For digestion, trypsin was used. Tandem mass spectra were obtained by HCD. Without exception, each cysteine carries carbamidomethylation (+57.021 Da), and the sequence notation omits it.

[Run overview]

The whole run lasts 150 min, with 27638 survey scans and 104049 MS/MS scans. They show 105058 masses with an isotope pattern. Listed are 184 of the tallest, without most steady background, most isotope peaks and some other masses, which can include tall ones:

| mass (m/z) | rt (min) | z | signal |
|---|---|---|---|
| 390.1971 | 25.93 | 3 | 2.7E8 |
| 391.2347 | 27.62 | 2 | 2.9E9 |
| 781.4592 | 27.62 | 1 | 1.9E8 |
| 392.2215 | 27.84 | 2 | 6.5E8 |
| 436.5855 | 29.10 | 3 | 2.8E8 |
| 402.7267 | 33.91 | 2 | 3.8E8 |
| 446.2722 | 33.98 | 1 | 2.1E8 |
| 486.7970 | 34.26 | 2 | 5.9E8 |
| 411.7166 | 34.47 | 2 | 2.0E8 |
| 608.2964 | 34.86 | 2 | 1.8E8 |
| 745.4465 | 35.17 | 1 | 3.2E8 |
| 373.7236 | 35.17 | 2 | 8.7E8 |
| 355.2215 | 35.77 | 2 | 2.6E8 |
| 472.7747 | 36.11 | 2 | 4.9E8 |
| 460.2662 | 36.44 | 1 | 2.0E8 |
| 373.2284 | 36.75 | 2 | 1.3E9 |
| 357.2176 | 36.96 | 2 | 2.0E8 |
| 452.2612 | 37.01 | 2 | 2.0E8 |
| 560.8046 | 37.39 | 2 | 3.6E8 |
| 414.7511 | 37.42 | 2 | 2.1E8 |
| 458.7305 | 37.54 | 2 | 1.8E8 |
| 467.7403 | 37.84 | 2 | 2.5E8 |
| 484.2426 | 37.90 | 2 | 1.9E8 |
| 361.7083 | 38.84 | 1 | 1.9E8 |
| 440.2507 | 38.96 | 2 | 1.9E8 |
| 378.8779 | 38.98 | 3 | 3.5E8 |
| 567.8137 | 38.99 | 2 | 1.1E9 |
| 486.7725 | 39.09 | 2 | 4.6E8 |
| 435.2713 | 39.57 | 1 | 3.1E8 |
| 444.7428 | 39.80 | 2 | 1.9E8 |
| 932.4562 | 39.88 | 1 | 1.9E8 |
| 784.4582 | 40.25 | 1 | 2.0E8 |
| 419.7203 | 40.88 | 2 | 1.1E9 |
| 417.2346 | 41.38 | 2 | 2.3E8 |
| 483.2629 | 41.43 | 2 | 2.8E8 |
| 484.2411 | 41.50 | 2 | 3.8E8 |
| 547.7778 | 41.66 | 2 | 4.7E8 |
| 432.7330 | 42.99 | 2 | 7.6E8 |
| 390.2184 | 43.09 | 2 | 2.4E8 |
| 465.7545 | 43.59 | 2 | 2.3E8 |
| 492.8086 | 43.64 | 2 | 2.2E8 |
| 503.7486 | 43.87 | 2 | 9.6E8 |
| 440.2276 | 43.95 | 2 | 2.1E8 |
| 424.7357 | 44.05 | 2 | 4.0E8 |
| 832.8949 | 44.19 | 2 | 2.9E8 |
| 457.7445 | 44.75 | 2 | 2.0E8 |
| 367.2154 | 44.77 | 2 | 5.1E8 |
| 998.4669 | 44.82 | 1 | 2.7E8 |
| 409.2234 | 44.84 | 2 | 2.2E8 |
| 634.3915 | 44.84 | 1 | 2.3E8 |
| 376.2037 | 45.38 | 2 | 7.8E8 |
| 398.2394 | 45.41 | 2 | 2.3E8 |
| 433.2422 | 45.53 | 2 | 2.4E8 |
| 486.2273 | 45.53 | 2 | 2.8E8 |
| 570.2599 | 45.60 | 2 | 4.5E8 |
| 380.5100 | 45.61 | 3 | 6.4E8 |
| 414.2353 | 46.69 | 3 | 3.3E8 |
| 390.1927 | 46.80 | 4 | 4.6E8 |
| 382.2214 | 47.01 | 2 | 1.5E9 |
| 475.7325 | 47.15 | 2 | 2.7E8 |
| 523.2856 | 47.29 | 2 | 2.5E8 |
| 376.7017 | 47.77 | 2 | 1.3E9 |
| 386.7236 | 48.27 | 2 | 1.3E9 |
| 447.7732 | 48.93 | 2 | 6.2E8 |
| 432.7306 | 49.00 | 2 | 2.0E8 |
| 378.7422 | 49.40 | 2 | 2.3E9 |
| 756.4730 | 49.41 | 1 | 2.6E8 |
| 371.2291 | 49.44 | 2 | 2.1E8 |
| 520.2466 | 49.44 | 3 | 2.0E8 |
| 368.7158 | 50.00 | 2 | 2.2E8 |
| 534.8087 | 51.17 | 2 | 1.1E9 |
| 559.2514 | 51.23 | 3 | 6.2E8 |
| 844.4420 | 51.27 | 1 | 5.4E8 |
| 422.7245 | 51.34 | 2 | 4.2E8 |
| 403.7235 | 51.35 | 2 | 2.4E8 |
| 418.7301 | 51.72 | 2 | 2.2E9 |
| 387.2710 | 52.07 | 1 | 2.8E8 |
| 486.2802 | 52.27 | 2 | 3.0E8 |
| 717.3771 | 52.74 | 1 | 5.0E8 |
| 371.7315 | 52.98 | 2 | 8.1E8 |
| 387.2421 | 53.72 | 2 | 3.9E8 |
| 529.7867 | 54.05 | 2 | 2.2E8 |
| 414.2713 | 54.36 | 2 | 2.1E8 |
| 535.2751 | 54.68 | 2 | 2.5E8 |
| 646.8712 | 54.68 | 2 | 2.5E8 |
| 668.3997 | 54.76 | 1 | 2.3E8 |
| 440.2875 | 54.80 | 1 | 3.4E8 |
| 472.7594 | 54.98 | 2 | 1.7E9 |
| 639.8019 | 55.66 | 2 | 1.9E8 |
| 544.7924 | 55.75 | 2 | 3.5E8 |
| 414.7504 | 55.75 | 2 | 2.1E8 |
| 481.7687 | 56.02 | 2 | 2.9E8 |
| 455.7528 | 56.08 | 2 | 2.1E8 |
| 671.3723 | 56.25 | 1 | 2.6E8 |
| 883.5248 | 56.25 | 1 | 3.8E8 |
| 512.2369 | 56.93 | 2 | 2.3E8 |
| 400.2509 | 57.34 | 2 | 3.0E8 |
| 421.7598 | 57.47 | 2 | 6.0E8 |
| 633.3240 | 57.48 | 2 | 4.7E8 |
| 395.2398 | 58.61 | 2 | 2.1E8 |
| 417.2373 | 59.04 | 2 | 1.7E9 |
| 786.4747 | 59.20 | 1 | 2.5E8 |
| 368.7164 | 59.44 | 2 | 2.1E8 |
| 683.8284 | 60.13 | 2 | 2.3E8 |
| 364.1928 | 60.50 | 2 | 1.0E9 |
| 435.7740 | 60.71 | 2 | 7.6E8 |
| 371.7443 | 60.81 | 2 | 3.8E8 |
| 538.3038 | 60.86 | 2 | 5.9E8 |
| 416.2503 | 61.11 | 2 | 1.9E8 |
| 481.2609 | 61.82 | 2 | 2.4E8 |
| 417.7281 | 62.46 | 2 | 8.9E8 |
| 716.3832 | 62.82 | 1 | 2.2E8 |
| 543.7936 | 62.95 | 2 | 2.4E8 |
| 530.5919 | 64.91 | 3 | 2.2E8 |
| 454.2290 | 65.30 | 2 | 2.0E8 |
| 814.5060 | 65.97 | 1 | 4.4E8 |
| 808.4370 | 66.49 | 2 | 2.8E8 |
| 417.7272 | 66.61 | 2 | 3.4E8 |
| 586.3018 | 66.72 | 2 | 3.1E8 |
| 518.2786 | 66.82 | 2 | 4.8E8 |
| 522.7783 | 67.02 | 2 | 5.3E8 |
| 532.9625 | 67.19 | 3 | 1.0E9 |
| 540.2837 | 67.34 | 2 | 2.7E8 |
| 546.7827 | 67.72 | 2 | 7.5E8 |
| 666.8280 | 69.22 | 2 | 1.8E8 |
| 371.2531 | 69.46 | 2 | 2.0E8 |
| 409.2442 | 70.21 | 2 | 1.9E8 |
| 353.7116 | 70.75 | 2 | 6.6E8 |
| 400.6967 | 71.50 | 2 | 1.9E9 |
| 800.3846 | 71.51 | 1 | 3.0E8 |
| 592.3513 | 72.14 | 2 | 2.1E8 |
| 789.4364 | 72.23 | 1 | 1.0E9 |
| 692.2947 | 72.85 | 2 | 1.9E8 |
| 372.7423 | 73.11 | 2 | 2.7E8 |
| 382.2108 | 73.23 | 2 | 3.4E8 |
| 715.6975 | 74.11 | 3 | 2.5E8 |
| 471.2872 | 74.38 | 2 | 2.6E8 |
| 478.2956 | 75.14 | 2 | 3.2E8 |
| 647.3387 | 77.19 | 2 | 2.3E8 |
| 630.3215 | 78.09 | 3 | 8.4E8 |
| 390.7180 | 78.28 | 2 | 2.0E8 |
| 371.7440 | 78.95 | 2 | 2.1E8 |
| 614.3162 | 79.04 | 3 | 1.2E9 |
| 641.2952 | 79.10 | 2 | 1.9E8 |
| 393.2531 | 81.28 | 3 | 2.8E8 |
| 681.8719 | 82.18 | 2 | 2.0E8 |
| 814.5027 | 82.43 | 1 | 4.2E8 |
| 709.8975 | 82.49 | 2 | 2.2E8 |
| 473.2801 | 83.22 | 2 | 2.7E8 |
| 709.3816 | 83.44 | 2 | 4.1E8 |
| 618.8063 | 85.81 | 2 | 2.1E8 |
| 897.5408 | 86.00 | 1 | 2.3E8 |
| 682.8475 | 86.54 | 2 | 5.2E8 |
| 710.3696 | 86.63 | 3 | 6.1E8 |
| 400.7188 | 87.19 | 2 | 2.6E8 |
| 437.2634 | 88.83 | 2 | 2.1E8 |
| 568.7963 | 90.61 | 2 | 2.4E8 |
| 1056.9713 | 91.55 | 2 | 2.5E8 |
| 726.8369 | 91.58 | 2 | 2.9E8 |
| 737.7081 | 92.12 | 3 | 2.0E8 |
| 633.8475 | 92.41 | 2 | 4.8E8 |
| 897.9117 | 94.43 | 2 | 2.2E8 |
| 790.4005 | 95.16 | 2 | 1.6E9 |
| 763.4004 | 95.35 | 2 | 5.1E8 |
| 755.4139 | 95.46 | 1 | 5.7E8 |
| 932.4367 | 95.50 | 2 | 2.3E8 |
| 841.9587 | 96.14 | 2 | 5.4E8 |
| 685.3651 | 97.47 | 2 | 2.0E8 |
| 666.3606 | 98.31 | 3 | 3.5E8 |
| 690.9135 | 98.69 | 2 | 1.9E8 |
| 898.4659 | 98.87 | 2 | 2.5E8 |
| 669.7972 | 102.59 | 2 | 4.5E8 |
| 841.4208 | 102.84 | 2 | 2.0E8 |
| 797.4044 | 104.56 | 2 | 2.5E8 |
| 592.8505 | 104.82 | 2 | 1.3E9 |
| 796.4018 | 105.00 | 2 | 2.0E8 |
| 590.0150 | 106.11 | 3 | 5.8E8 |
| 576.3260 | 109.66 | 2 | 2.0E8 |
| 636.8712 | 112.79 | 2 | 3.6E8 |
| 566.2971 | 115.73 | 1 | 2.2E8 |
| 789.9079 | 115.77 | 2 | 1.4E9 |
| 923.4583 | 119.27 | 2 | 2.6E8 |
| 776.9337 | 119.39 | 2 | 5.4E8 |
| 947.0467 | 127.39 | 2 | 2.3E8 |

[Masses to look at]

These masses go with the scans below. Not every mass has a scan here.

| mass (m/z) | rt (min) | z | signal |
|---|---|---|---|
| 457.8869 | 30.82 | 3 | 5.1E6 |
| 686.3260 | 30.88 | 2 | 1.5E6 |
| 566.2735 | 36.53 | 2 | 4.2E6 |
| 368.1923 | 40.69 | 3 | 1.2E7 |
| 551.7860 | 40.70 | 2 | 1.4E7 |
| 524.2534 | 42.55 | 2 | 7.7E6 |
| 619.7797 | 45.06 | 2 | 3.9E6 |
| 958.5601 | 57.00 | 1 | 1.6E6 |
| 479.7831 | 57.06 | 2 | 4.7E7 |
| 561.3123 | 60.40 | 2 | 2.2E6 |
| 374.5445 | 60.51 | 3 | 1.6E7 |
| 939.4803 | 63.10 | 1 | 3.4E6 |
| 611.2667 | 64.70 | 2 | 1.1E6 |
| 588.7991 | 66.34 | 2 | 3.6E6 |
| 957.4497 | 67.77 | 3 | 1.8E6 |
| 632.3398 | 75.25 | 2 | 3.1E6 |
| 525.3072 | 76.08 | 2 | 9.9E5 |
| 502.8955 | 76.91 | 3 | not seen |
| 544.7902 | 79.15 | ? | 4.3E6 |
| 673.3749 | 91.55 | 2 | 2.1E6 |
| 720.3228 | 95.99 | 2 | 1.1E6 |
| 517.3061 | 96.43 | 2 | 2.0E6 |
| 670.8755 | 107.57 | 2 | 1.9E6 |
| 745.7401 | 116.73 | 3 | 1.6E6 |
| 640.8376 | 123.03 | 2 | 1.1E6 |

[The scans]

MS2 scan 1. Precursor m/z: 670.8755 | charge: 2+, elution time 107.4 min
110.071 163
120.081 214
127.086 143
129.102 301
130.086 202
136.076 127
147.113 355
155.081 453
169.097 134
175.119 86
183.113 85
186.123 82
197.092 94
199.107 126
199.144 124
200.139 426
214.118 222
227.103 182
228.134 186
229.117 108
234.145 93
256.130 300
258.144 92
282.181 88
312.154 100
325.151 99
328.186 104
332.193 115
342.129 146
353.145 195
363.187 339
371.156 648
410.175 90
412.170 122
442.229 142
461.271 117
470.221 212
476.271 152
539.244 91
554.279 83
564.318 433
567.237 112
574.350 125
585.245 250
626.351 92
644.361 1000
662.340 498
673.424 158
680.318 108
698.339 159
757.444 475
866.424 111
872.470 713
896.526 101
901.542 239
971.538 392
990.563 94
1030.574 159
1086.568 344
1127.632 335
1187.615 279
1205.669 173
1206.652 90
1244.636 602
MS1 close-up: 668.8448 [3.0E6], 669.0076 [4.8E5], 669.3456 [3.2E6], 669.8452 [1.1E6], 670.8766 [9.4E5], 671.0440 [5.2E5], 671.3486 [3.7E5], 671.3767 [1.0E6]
Candidate peptides: {"VNPEDIVLNLSK": "99%"}
Peak labels:
mz,ion
129.102,y1-H2O
130.086,y1-NH3
147.113,y1
186.123,a2
197.092,b2-NH3
214.118,b2
234.145,y2
461.271,y4
564.318,y10++
574.350,y5
673.424,y6
901.542,y8
1030.574,y9
1127.632,y10

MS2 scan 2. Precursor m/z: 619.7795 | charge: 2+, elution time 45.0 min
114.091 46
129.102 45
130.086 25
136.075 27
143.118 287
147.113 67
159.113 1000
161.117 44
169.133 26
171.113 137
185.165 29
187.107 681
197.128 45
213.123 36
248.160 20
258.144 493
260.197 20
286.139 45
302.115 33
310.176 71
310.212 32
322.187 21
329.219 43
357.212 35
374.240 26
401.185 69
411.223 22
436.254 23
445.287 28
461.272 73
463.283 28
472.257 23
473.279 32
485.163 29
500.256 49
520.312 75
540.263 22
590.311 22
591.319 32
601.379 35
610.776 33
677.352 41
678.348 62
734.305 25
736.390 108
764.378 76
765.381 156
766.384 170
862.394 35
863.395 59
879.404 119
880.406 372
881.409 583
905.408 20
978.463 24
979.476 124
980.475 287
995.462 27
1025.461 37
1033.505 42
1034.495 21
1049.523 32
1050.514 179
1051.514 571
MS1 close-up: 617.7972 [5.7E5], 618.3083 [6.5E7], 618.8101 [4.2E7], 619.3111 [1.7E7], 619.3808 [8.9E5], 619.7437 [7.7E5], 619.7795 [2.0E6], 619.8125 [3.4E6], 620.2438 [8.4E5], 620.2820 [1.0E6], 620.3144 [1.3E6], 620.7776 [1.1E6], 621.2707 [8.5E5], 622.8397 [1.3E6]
Candidate peptides: {"QDSGDPVEYTK": "90%"}
Peak labels:
mz,ion
129.102,y1-H2O
130.086,y1-NH3
136.075,immonium Y
147.113,y1
248.160,y2
411.223,y3
485.163,b5-H2O
540.263,y4
610.776,p-H2O++
736.390,y6
995.462,y9

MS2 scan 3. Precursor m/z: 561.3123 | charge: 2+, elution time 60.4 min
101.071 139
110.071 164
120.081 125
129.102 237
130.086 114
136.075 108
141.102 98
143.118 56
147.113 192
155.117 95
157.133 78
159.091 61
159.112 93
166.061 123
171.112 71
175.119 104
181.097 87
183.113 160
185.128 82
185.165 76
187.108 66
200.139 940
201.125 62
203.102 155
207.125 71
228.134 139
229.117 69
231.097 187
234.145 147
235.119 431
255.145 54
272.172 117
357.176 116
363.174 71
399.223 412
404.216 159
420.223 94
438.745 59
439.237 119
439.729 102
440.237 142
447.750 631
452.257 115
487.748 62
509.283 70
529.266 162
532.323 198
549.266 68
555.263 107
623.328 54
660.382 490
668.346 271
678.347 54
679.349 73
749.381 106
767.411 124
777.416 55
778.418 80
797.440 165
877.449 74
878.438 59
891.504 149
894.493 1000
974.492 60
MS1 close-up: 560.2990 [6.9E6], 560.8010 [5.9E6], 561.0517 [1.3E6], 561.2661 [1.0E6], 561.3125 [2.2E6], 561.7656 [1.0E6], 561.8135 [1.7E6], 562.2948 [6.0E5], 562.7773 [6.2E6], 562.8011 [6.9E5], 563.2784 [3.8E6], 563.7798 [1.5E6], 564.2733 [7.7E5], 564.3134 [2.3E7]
Candidate peptides: {"NIPHQFLPR": "99%"}
Peak labels:
mz,ion
101.071,immonium Q
110.071,immonium H
120.081,immonium F
175.119,y1
200.139,a2
207.125,internal PH-CO
228.134,b2
235.119,internal PH
255.145,y2-NH3
272.172,y2
363.174,internal PHQ
399.223,y6++
439.237,y7-NH3++
447.750,y7++
532.323,y4
623.328,internal PHQFL
660.382,y5
797.440,y6
894.493,y7

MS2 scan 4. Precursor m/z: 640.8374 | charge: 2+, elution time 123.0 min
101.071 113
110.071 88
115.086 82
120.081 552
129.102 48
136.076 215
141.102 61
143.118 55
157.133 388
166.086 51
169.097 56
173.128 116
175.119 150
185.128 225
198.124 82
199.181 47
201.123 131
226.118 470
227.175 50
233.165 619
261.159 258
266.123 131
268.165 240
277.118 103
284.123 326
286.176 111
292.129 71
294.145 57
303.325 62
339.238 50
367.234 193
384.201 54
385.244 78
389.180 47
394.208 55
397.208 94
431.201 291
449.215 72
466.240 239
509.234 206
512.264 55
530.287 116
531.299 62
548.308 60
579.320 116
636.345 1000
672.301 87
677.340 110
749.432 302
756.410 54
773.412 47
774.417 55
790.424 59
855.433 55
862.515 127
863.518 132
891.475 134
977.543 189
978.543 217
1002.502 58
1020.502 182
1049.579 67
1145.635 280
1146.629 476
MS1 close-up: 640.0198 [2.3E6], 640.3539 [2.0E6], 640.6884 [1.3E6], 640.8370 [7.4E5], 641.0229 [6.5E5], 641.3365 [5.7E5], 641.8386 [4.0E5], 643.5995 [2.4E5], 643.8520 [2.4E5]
Candidate peptides: {"LFETLFVHQF": "99%"}
Peak labels:
mz,ion
101.071,immonium Q
110.071,immonium H
120.081,immonium F
166.086,y1
233.165,a2
261.159,b2
277.118,y2-NH3
294.145,y2
384.201,internal FVH
431.201,y3
512.264,y4-H2O
677.340,y5
790.424,y6
891.475,y7
1002.502,y8-H2O
1020.502,y8

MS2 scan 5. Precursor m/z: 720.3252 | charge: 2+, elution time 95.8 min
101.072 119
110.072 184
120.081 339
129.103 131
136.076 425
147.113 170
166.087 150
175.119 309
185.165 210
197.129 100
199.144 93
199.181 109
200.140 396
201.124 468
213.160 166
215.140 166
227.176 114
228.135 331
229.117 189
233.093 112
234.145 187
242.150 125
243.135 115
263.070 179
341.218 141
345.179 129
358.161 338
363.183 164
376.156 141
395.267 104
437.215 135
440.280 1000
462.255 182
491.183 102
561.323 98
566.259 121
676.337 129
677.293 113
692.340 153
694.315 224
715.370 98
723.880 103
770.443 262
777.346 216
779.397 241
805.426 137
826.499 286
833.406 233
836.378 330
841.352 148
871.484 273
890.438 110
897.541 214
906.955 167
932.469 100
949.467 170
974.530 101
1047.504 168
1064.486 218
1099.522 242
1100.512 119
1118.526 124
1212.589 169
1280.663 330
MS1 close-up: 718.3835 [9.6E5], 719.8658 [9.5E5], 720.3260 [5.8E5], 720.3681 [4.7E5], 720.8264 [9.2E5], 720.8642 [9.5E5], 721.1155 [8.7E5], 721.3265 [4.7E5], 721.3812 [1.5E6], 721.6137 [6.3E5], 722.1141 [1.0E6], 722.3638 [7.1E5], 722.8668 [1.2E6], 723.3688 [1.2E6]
Candidate peptides: {"DLM[Oxidation]DLCDVVESK": "99%"}
Peak labels:
mz,ion
129.103,y1-H2O
147.113,y1
201.124,a2
229.117,b2
234.145,y2
345.179,y3-H2O
363.183,y3
376.156,b3
462.255,y4
491.183,b4
561.323,y5
836.378,y7
949.467,y8
1064.486,y9

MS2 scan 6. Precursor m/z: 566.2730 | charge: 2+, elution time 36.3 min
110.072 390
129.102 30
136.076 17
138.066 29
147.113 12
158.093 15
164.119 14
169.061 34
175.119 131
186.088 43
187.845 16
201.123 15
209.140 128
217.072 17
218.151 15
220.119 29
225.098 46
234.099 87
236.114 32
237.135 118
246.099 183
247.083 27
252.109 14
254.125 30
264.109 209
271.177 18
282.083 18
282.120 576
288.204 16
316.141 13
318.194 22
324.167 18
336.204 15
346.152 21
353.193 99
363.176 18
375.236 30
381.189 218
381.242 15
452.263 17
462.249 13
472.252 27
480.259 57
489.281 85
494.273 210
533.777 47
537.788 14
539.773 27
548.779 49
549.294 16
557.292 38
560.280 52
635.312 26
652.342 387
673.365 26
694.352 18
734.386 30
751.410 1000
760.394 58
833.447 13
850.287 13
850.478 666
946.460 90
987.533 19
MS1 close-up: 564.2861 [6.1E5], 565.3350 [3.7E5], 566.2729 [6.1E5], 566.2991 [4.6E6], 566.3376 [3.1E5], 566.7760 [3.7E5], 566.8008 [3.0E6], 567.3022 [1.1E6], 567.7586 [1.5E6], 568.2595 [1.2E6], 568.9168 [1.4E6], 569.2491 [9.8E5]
Candidate peptides: {"GQGESLADQAR": "70%", "CRYYSNLR": "15%", "something unlisted": "15%"}
Another sequence also explains some of the peaks.
Peak labels (first sequence):
mz,ion
158.093,a2
169.061,b2-NH3
175.119,y1
186.088,b2
225.098,b3-H2O
560.280,y5
673.365,y6
760.394,y7
946.460,y9

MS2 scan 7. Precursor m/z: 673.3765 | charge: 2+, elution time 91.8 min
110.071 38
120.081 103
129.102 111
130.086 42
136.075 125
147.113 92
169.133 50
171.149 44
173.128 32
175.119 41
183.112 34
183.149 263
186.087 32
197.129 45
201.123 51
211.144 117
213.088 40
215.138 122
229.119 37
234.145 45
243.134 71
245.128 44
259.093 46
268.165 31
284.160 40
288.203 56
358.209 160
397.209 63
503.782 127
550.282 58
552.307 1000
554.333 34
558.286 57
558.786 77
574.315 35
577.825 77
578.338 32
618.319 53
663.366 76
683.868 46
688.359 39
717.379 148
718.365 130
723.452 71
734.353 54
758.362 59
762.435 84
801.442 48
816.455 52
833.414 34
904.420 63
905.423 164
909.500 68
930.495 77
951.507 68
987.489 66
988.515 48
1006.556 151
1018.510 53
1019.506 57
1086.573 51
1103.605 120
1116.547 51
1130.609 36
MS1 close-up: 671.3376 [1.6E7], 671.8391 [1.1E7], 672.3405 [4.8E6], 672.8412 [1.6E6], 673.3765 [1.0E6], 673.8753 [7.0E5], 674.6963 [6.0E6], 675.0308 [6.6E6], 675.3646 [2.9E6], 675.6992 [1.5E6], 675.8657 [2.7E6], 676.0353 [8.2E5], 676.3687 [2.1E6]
Candidate peptides: {"LEPPFVLSTQSK": "90%"}
Peak labels:
mz,ion
120.081,immonium F
129.102,y1-H2O
130.086,y1-NH3
147.113,y1
173.128,internal LS-CO
183.112,internal LS-H2O
201.123,internal LS
215.138,a2
234.145,y2
243.134,b2
245.128,internal PF
503.782,y9++
550.282,y5
552.307,y10++
554.333,internal PPFVL
663.366,y6
762.435,y7
909.500,y8
1006.556,y9
1086.573,y10-NH3
1103.605,y10

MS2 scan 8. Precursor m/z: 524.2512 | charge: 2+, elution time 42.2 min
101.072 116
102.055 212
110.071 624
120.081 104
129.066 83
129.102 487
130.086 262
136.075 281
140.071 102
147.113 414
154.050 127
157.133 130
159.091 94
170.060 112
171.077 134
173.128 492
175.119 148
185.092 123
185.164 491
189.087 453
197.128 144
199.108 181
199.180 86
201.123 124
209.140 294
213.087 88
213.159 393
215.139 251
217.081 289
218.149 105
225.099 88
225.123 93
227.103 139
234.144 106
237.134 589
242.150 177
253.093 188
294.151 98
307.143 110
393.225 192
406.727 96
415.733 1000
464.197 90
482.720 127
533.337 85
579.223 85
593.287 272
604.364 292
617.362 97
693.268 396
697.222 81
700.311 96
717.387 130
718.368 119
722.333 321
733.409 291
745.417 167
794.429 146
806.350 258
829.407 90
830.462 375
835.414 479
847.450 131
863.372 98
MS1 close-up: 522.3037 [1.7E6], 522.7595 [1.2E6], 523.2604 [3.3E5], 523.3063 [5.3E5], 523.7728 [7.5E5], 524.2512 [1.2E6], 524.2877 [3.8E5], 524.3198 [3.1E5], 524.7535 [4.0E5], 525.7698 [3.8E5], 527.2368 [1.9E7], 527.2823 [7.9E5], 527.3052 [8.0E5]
Candidate peptides: {"AGLINDDSDK": "90%"}
Peak labels:
mz,ion
101.072,a2
129.066,b2
129.102,y1-H2O
130.086,y1-NH3
147.113,y1
242.150,b3
464.197,y4
579.223,y5
693.268,y6
806.350,y7

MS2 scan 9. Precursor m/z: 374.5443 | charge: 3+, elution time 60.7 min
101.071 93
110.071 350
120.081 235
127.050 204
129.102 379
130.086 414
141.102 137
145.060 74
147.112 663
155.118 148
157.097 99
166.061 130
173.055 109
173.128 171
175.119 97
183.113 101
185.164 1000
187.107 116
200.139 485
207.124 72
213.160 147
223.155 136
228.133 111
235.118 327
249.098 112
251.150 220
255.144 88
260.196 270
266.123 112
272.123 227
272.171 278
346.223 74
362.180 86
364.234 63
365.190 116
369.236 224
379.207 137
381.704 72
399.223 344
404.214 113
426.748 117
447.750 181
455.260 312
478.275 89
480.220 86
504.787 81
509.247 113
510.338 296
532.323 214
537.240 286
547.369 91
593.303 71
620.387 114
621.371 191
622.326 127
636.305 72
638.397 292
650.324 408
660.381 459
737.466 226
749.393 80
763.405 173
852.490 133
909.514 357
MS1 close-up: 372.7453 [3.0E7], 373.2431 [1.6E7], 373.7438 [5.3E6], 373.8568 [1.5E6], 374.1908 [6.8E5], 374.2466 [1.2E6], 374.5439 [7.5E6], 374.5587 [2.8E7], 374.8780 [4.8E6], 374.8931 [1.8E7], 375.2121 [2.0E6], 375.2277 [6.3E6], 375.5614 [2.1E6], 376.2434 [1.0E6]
Same neutral mass as scan 3, at another charge and at about the same time. The peaks in common include scan 3's b2, y1, y2, y4, y5, y6++ and y7++.
Candidate peptides: {"NIPHQFLPR": "99%"}
Peak labels:
mz,ion
101.071,immonium Q
110.071,immonium H
120.081,immonium F
175.119,y1
200.139,a2
228.133,b2
255.144,y2-NH3
272.171,y2
399.223,y6++
447.750,y7++
532.323,y4
660.381,y5

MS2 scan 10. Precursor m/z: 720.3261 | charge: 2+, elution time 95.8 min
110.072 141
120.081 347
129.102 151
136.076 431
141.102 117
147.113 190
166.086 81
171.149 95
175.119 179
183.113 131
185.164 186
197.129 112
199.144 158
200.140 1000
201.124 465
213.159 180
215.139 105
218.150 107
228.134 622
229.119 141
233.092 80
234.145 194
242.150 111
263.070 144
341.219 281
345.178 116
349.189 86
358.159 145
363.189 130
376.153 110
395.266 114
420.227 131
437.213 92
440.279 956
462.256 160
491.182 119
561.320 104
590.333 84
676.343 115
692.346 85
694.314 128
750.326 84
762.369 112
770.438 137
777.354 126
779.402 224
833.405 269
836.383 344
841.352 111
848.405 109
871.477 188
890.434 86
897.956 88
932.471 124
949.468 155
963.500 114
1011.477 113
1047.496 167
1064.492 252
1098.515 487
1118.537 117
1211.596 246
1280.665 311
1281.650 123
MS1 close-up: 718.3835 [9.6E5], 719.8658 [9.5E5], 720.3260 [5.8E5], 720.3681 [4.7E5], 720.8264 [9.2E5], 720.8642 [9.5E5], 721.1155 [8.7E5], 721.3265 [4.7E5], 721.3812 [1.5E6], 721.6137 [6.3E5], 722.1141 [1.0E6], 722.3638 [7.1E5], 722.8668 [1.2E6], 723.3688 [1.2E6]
Same precursor as scan 5 and at about the same time. Recurring here: scan 5's y1, y2, y3, y4, y5, y7, y8 and y9.
Candidate peptides: {"DLM[Oxidation]DLCDVVESK": "99%"}
Peak labels:
mz,ion
129.102,y1-H2O
147.113,y1
201.124,a2
229.119,b2
234.145,y2
345.178,y3-H2O
363.189,y3
376.153,b3
462.256,y4
491.182,b4
561.320,y5
836.383,y7
949.468,y8
1064.492,y9
Likely also present: YSAADVACWGALR [z=2] - y1 175.119, y6 762.369, y7 833.405, y8 932.471, y10 1118.537

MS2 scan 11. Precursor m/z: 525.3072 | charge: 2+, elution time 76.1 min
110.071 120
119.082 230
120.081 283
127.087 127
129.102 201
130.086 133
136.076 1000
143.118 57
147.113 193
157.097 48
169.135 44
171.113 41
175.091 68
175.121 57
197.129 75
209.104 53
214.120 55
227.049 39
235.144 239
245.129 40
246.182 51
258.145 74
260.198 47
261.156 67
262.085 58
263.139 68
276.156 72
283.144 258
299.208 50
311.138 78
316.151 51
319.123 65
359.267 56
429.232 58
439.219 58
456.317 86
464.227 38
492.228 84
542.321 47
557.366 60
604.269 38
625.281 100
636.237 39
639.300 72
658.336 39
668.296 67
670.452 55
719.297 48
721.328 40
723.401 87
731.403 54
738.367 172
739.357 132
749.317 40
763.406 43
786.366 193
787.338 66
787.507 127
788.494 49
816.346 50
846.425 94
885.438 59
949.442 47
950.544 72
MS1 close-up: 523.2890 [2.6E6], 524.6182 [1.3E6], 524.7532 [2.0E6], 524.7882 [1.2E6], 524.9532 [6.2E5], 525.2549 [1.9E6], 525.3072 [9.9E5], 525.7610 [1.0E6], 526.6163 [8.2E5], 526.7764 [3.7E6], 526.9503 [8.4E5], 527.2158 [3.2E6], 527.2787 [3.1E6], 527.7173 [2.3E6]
Candidate peptides: {"VGGIYSVLNK": "75%", "something unlisted": "25%"}
Peak labels:
mz,ion
129.102,a2
130.086,y1-NH3
136.076,immonium Y
147.113,y1
157.097,b2
214.120,b3
261.156,y2
542.321,y5-H2O
723.401,y6
950.544,y9

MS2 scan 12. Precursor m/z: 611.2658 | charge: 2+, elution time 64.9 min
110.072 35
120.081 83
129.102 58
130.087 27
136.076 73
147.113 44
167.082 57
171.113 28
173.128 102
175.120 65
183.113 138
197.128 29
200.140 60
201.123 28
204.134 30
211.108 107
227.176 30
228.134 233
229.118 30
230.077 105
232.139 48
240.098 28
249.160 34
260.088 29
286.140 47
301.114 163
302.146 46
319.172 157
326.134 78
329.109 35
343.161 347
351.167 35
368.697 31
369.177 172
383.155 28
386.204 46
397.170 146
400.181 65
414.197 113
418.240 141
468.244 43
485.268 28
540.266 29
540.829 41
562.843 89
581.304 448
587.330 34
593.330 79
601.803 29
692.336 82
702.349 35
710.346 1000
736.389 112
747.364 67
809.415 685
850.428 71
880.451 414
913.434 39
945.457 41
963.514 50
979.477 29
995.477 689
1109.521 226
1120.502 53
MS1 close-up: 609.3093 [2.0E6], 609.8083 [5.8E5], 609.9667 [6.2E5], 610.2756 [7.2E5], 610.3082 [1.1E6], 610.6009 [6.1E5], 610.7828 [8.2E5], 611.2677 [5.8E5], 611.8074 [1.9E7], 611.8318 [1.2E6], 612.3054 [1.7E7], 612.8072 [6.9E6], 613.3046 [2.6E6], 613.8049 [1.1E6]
Against scan 2, the neutral mass is about 17.03 Da lighter. Recurring here: scan 2's y1, y4, y6 and y9.
Candidate peptides: {"[Gln->pyro-Glu]-QDSGDPVEYTK": "90%"}
Peak labels:
mz,ion
129.102,y1-H2O
130.087,y1-NH3
136.076,immonium Y
147.113,y1
368.697,y6++
540.266,y4
736.389,y6
995.477,y9

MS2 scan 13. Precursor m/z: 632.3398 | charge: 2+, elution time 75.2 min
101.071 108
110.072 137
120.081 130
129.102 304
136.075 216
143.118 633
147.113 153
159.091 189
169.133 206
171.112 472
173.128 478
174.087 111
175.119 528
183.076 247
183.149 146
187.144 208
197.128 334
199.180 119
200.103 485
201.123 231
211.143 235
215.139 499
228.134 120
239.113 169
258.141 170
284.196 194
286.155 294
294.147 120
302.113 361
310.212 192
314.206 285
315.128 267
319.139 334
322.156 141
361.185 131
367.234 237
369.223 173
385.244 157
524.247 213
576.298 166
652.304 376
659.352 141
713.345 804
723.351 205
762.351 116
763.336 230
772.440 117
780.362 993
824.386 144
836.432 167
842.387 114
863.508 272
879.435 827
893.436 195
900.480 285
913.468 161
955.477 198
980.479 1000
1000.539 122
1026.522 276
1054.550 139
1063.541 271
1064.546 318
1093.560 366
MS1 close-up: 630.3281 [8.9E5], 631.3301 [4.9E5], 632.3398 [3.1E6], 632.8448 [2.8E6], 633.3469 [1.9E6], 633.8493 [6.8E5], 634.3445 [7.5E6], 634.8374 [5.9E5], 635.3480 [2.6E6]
Candidate peptides: {"GILTVQQYADR": "99%"}
Peak labels:
mz,ion
101.071,immonium Q
136.075,immonium Y
143.118,a2
171.112,b2
175.119,y1
284.196,b3
314.206,internal LTV
361.185,y3
367.234,b4-H2O
385.244,b4
524.247,y4
652.304,y5
762.351,y6-H2O
763.336,y6-NH3
780.362,y6
879.435,y7
980.479,y8
1093.560,y9
Likely also present: LPVLEPPEQDK [z=2] - y1 147.113, b2 211.143, b3 310.212, y6 713.345, y7 842.387, y8 955.477

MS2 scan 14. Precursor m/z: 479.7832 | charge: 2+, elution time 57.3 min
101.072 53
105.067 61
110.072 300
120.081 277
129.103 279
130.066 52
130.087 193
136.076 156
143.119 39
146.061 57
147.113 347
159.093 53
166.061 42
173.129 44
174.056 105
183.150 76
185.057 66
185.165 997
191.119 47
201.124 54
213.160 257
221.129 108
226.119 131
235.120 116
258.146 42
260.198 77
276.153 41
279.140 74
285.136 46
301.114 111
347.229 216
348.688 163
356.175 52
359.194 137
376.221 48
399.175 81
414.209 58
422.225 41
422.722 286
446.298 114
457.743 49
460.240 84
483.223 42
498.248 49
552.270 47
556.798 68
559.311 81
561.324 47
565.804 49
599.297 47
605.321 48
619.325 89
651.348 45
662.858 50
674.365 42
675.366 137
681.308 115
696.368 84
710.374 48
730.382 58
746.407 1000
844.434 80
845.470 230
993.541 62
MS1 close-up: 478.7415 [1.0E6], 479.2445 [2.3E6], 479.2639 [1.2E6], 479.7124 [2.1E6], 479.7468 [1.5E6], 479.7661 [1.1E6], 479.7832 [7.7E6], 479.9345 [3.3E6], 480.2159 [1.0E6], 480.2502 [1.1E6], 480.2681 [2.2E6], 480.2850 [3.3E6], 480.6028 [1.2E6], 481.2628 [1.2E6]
Candidate peptides: {"LVANDVSLK": "99%"}
Peak labels:
mz,ion
129.103,y1-H2O
130.087,y1-NH3
147.113,y1
173.129,internal SL-CO
185.165,a2
201.124,internal SL
213.160,b2
260.198,y2
301.114,internal AND
347.229,y3
446.298,y4
561.324,y5
675.366,y6
746.407,y7
845.470,y8
Likely also present: LPPHTQIFQAGTK [z=3] - y4 376.221, y6 651.348, b6 674.365, y9 993.541

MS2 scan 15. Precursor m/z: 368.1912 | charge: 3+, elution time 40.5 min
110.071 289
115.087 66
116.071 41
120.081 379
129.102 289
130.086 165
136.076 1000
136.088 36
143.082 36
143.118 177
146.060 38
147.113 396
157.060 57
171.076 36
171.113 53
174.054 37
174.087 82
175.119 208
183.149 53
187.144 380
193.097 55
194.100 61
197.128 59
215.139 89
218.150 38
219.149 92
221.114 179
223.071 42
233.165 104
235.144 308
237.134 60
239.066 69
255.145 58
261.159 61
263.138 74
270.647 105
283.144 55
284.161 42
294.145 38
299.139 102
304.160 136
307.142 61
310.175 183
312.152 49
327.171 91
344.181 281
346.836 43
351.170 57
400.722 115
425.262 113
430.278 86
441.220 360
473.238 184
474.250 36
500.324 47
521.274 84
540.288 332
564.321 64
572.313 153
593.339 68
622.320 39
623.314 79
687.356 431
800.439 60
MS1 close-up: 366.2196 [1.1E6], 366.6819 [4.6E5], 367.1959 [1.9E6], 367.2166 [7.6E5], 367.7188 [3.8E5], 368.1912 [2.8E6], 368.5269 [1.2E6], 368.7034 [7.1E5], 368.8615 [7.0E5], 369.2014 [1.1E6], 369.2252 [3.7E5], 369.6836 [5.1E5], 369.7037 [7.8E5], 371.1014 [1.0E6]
Candidate peptides: {"NSTIFVHER": "99%"}
Peak labels:
mz,ion
110.071,immonium H
120.081,immonium F
174.087,a2
175.119,y1
221.114,y3++
270.647,y4++
304.160,y2
344.181,y5++
400.722,y6++
441.220,y3
540.288,y4
687.356,y5
800.439,y6

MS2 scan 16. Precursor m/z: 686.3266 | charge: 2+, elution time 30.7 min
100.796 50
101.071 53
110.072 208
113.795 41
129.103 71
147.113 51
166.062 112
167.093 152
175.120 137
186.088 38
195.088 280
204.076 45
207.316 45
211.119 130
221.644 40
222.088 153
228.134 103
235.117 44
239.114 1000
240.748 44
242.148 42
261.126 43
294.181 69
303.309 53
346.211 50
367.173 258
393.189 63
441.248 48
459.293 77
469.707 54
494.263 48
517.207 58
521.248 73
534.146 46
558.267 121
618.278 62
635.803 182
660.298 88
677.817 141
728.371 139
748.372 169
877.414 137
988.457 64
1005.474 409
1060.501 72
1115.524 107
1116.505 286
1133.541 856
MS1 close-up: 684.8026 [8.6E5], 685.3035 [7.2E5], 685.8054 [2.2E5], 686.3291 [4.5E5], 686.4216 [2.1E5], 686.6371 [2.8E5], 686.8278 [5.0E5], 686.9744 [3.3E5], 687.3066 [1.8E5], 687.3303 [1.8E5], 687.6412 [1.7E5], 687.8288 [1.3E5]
Candidate peptides: {"THQQENLQSMR": "99%"}
Peak labels:
mz,ion
101.071,immonium Q
110.072,immonium H
175.120,y1
211.119,a2
228.134,internal NL
239.114,b2
242.148,internal LQ
367.173,b3
393.189,y3
521.248,y4
558.267,y9-H2O++
635.803,y10++
677.817,p-NH3++
748.372,y6
877.414,y7
988.457,y8-NH3
1005.474,y8
1115.524,y9-H2O
1116.505,y9-NH3
1133.541,y9

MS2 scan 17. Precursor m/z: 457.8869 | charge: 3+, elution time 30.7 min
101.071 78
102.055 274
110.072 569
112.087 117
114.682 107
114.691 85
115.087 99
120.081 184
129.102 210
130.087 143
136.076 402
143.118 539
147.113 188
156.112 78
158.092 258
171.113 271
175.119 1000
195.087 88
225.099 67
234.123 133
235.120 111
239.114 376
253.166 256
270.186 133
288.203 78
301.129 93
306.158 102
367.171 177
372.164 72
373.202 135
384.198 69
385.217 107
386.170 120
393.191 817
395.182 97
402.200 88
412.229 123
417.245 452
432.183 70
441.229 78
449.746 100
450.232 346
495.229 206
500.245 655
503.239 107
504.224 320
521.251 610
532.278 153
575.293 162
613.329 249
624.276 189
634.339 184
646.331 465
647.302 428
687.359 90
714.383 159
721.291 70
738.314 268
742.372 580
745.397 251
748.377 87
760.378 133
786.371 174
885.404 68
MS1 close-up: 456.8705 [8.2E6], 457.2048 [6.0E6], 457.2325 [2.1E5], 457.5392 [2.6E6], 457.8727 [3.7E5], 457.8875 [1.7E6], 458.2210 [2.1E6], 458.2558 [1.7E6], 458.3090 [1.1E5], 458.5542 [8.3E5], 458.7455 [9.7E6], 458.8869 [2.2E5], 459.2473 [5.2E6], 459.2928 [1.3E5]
The same neutral mass as scan 16, at another charge and at about the same time. The peaks in common include scan 16's b2, b3, y1, y3, y4 and y6.
Candidate peptides: {"THQQENLQSMR": "99%"}
Peak labels:
mz,ion
101.071,immonium Q
102.055,immonium E
110.072,immonium H
112.087,immonium R-NH3
158.092,y1-NH3
175.119,y1
239.114,b2
306.158,y2
367.171,b3
393.191,y3
495.229,b4
503.239,y8++
504.224,y4-NH3
521.251,y4
624.276,b5
634.339,y5
721.291,b6-NH3
738.314,b6
748.377,y6
Likely also present: GLVAYHQK [z=2] - y1 147.113, b2 171.113, y3 412.229, y4 575.293, y5 646.331, y6 745.397

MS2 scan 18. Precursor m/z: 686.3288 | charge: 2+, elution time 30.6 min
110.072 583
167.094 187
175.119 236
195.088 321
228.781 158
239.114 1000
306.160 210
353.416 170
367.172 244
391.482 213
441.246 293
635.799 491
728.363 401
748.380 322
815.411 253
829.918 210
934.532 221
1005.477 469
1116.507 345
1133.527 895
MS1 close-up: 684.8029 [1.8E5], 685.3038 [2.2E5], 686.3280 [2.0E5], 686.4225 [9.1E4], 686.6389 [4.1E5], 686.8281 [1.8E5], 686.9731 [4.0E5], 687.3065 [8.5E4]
The same neutral mass as scan 17, in a different charge state and at about the same time. Recurring here: scan 17's b2, b3, y1, y2 and y6.
Candidate peptides: {"THQQENLQSMR": "99%"}
Peak labels:
mz,ion
110.072,immonium H
175.119,y1
239.114,b2
306.160,y2
367.172,b3
635.799,y10++
748.380,y6
1005.477,y8
1116.507,y9-NH3
1133.527,y9

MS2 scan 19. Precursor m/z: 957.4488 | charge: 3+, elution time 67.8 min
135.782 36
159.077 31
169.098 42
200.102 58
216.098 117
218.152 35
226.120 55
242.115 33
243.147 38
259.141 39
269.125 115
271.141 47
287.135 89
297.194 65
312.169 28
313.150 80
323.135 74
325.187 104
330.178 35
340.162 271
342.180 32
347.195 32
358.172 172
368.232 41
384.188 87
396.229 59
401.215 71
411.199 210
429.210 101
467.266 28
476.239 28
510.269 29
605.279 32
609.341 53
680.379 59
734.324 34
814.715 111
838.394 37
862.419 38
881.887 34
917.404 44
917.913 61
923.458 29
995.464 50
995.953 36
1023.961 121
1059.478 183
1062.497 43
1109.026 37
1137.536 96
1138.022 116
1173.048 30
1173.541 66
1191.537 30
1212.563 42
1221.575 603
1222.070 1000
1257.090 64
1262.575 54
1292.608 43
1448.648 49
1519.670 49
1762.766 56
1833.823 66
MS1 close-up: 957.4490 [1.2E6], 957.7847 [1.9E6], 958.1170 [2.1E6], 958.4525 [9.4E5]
Candidate peptides: {"SAGAAAPAGVAGGVAGGEAGEAEAEKEEEEAK": "99%"}
Peak labels:
mz,ion
159.077,b2
169.098,internal AP
200.102,internal AGA
216.098,b3
218.152,y2
226.120,internal PAG
259.141,a4
269.125,b4-H2O
271.141,internal AGAA
287.135,b4
325.187,internal PAGV
330.178,a5
340.162,b5-H2O
347.195,y3
358.172,b5
396.229,internal PAGVA
401.215,a6
411.199,b6-H2O
429.210,b6
476.239,y4
605.279,y5
734.324,y6
862.419,y7
881.887,y17++
917.404,y18++
917.913,y18++ M+1
995.464,y20++
1023.961,y21++
1059.478,y22++
1062.497,y9
1109.026,y23++
1137.536,y24++
1173.048,y25++
1173.541,y10-H2O
1191.537,y10
1212.563,y26-H2O++
1221.575,y26++
1222.070,y26++ M+1
1257.090,y27++
1262.575,y11
1292.608,y28++
1448.648,y13
1519.670,y14
1762.766,y17
1833.823,y18

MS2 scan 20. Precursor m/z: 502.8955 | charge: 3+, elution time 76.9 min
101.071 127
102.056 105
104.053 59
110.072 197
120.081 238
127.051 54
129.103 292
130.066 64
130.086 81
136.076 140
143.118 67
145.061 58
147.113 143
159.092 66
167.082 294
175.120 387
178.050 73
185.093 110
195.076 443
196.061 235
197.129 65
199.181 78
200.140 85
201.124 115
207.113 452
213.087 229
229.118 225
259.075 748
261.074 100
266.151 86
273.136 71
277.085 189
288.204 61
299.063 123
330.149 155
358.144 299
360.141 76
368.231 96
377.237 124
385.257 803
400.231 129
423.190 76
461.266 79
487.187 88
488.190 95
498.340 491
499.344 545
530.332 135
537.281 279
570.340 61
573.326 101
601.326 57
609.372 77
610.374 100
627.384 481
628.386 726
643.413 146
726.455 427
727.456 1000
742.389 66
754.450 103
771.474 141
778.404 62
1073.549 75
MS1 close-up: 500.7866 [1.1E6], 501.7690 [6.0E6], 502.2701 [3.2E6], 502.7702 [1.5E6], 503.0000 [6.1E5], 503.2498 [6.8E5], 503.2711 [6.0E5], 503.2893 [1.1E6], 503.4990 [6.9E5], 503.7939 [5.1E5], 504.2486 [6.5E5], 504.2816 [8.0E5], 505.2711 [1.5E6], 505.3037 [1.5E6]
Candidate peptides: {"NWYDSHMPESLK": "45%", "something unlisted": "55%"}
Peak labels:
mz,ion
102.056,immonium E
104.053,immonium M
110.072,immonium H
129.103,y1-H2O
130.086,y1-NH3
136.076,immonium Y
147.113,y1
159.092,immonium W
273.136,a2
573.326,y5

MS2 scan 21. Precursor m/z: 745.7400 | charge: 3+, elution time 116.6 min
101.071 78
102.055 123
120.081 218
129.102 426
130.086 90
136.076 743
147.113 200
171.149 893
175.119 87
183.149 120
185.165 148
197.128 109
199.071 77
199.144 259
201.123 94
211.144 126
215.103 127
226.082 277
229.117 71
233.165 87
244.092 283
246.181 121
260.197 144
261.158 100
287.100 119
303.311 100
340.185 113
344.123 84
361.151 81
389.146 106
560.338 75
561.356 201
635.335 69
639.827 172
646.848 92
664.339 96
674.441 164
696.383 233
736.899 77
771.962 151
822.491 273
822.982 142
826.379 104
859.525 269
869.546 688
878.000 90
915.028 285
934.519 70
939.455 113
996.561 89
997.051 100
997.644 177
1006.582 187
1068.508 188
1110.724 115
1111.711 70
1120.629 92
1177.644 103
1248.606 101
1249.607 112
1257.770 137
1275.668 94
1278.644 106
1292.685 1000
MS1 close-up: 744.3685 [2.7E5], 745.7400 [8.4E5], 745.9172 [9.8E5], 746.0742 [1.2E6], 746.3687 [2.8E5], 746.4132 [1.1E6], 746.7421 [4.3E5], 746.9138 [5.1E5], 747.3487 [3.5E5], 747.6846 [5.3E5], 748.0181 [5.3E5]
Candidate peptides: {"ENYGQTADVFLKPVINSIVK": "99%"}
Peak labels:
mz,ion
101.071,immonium Q
102.055,a1
120.081,immonium F
129.102,y1-H2O
130.086,y1-NH3
136.076,immonium Y
147.113,y1
226.082,b2-H2O
244.092,b2
246.181,y2
389.146,b3-H2O
560.338,y5
771.962,y14++
822.491,y15++
869.546,y8
878.000,y16-NH3++
915.028,y17++
996.561,y18++
997.644,y9
1110.724,y10

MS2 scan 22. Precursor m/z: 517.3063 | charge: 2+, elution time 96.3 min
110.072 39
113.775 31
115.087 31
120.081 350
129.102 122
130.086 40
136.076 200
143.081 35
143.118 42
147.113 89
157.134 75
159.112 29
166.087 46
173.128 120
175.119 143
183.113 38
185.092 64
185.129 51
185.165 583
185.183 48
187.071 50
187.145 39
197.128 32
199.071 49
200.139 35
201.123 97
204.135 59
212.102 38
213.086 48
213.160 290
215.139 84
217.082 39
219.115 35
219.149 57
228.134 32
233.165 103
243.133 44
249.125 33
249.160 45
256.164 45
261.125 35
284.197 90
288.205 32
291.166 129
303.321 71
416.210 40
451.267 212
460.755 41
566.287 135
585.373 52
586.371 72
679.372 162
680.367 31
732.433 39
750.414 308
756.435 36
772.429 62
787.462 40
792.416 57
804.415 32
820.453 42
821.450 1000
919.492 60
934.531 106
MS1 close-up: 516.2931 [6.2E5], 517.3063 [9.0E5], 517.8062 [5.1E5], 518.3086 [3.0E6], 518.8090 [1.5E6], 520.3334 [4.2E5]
Candidate peptides: {"VLAALDYLR": "99%"}
Peak labels:
mz,ion
115.087,internal AA-CO
136.076,immonium Y
143.081,internal AA
157.134,internal LA-CO
175.119,y1
185.129,internal LA
185.165,a2
213.160,b2
256.164,internal LAA
284.197,b3
288.205,y2
451.267,y3
566.287,y4
679.372,y5
750.414,y6
821.450,y7
934.531,y8

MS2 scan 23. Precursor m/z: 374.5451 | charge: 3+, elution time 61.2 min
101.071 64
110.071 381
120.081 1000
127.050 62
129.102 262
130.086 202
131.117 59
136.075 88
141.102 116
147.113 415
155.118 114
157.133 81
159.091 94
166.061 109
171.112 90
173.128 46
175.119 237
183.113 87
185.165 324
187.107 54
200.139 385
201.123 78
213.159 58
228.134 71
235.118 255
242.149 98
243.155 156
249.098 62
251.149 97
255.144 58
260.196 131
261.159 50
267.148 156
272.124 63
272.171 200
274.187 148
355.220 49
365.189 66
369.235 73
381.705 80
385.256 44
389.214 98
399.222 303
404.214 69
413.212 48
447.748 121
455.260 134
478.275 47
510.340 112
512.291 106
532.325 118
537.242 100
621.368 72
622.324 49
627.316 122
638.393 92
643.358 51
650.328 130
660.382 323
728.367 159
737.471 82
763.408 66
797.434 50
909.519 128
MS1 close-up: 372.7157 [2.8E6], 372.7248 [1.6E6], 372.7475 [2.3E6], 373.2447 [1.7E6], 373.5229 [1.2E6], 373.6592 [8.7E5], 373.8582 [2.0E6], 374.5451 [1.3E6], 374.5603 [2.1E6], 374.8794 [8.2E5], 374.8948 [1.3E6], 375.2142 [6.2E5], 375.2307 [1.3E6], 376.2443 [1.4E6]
Same precursor as scan 9. Shared peaks include that scan's b2, y1, y2, y4, y5, y6++ and y7++.
Candidate peptides: {"NIPHQFLPR": "99%"}
Peak labels:
mz,ion
101.071,immonium Q
110.071,immonium H
120.081,immonium F
175.119,y1
200.139,a2
228.134,b2
255.144,y2-NH3
272.171,y2
385.256,y3
399.222,y6++
447.748,y7++
532.325,y4
643.358,y5-NH3
660.382,y5
797.434,y6

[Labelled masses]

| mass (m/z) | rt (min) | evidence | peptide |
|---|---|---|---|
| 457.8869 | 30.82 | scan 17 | THQQENLQSMR |
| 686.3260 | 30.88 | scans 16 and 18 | THQQENLQSMR |
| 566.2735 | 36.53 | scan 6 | GQGESLADQAR (uncertain) |
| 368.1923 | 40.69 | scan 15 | NSTIFVHER |
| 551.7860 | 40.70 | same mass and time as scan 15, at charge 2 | NSTIFVHER |
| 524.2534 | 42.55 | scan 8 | AGLINDDSDK |
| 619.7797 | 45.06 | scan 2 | QDSGDPVEYTK |
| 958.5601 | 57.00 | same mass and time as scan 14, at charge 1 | LVANDVSLK |
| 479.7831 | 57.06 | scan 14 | LVANDVSLK |
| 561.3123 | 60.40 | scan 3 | NIPHQFLPR |
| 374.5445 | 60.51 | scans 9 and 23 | NIPHQFLPR |
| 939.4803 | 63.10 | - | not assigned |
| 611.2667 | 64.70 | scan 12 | [Gln->pyro-Glu]-QDSGDPVEYTK |
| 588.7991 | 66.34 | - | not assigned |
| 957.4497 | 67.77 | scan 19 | SAGAAAPAGVAGGVAGGEAGEAEAEKEEEEAK |
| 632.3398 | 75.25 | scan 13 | GILTVQQYADR |
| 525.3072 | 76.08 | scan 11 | VGGIYSVLNK (uncertain) |
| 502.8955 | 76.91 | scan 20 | NWYDSHMPESLK (only a guess) |
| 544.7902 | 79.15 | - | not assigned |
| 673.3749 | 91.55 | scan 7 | LEPPFVLSTQSK |
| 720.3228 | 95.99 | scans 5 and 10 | DLM[Oxidation]DLCDVVESK |
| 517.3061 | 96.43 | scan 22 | VLAALDYLR |
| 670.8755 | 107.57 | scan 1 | VNPEDIVLNLSK |
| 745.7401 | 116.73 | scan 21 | ENYGQTADVFLKPVINSIVK |
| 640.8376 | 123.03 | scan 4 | LFETLFVHQF |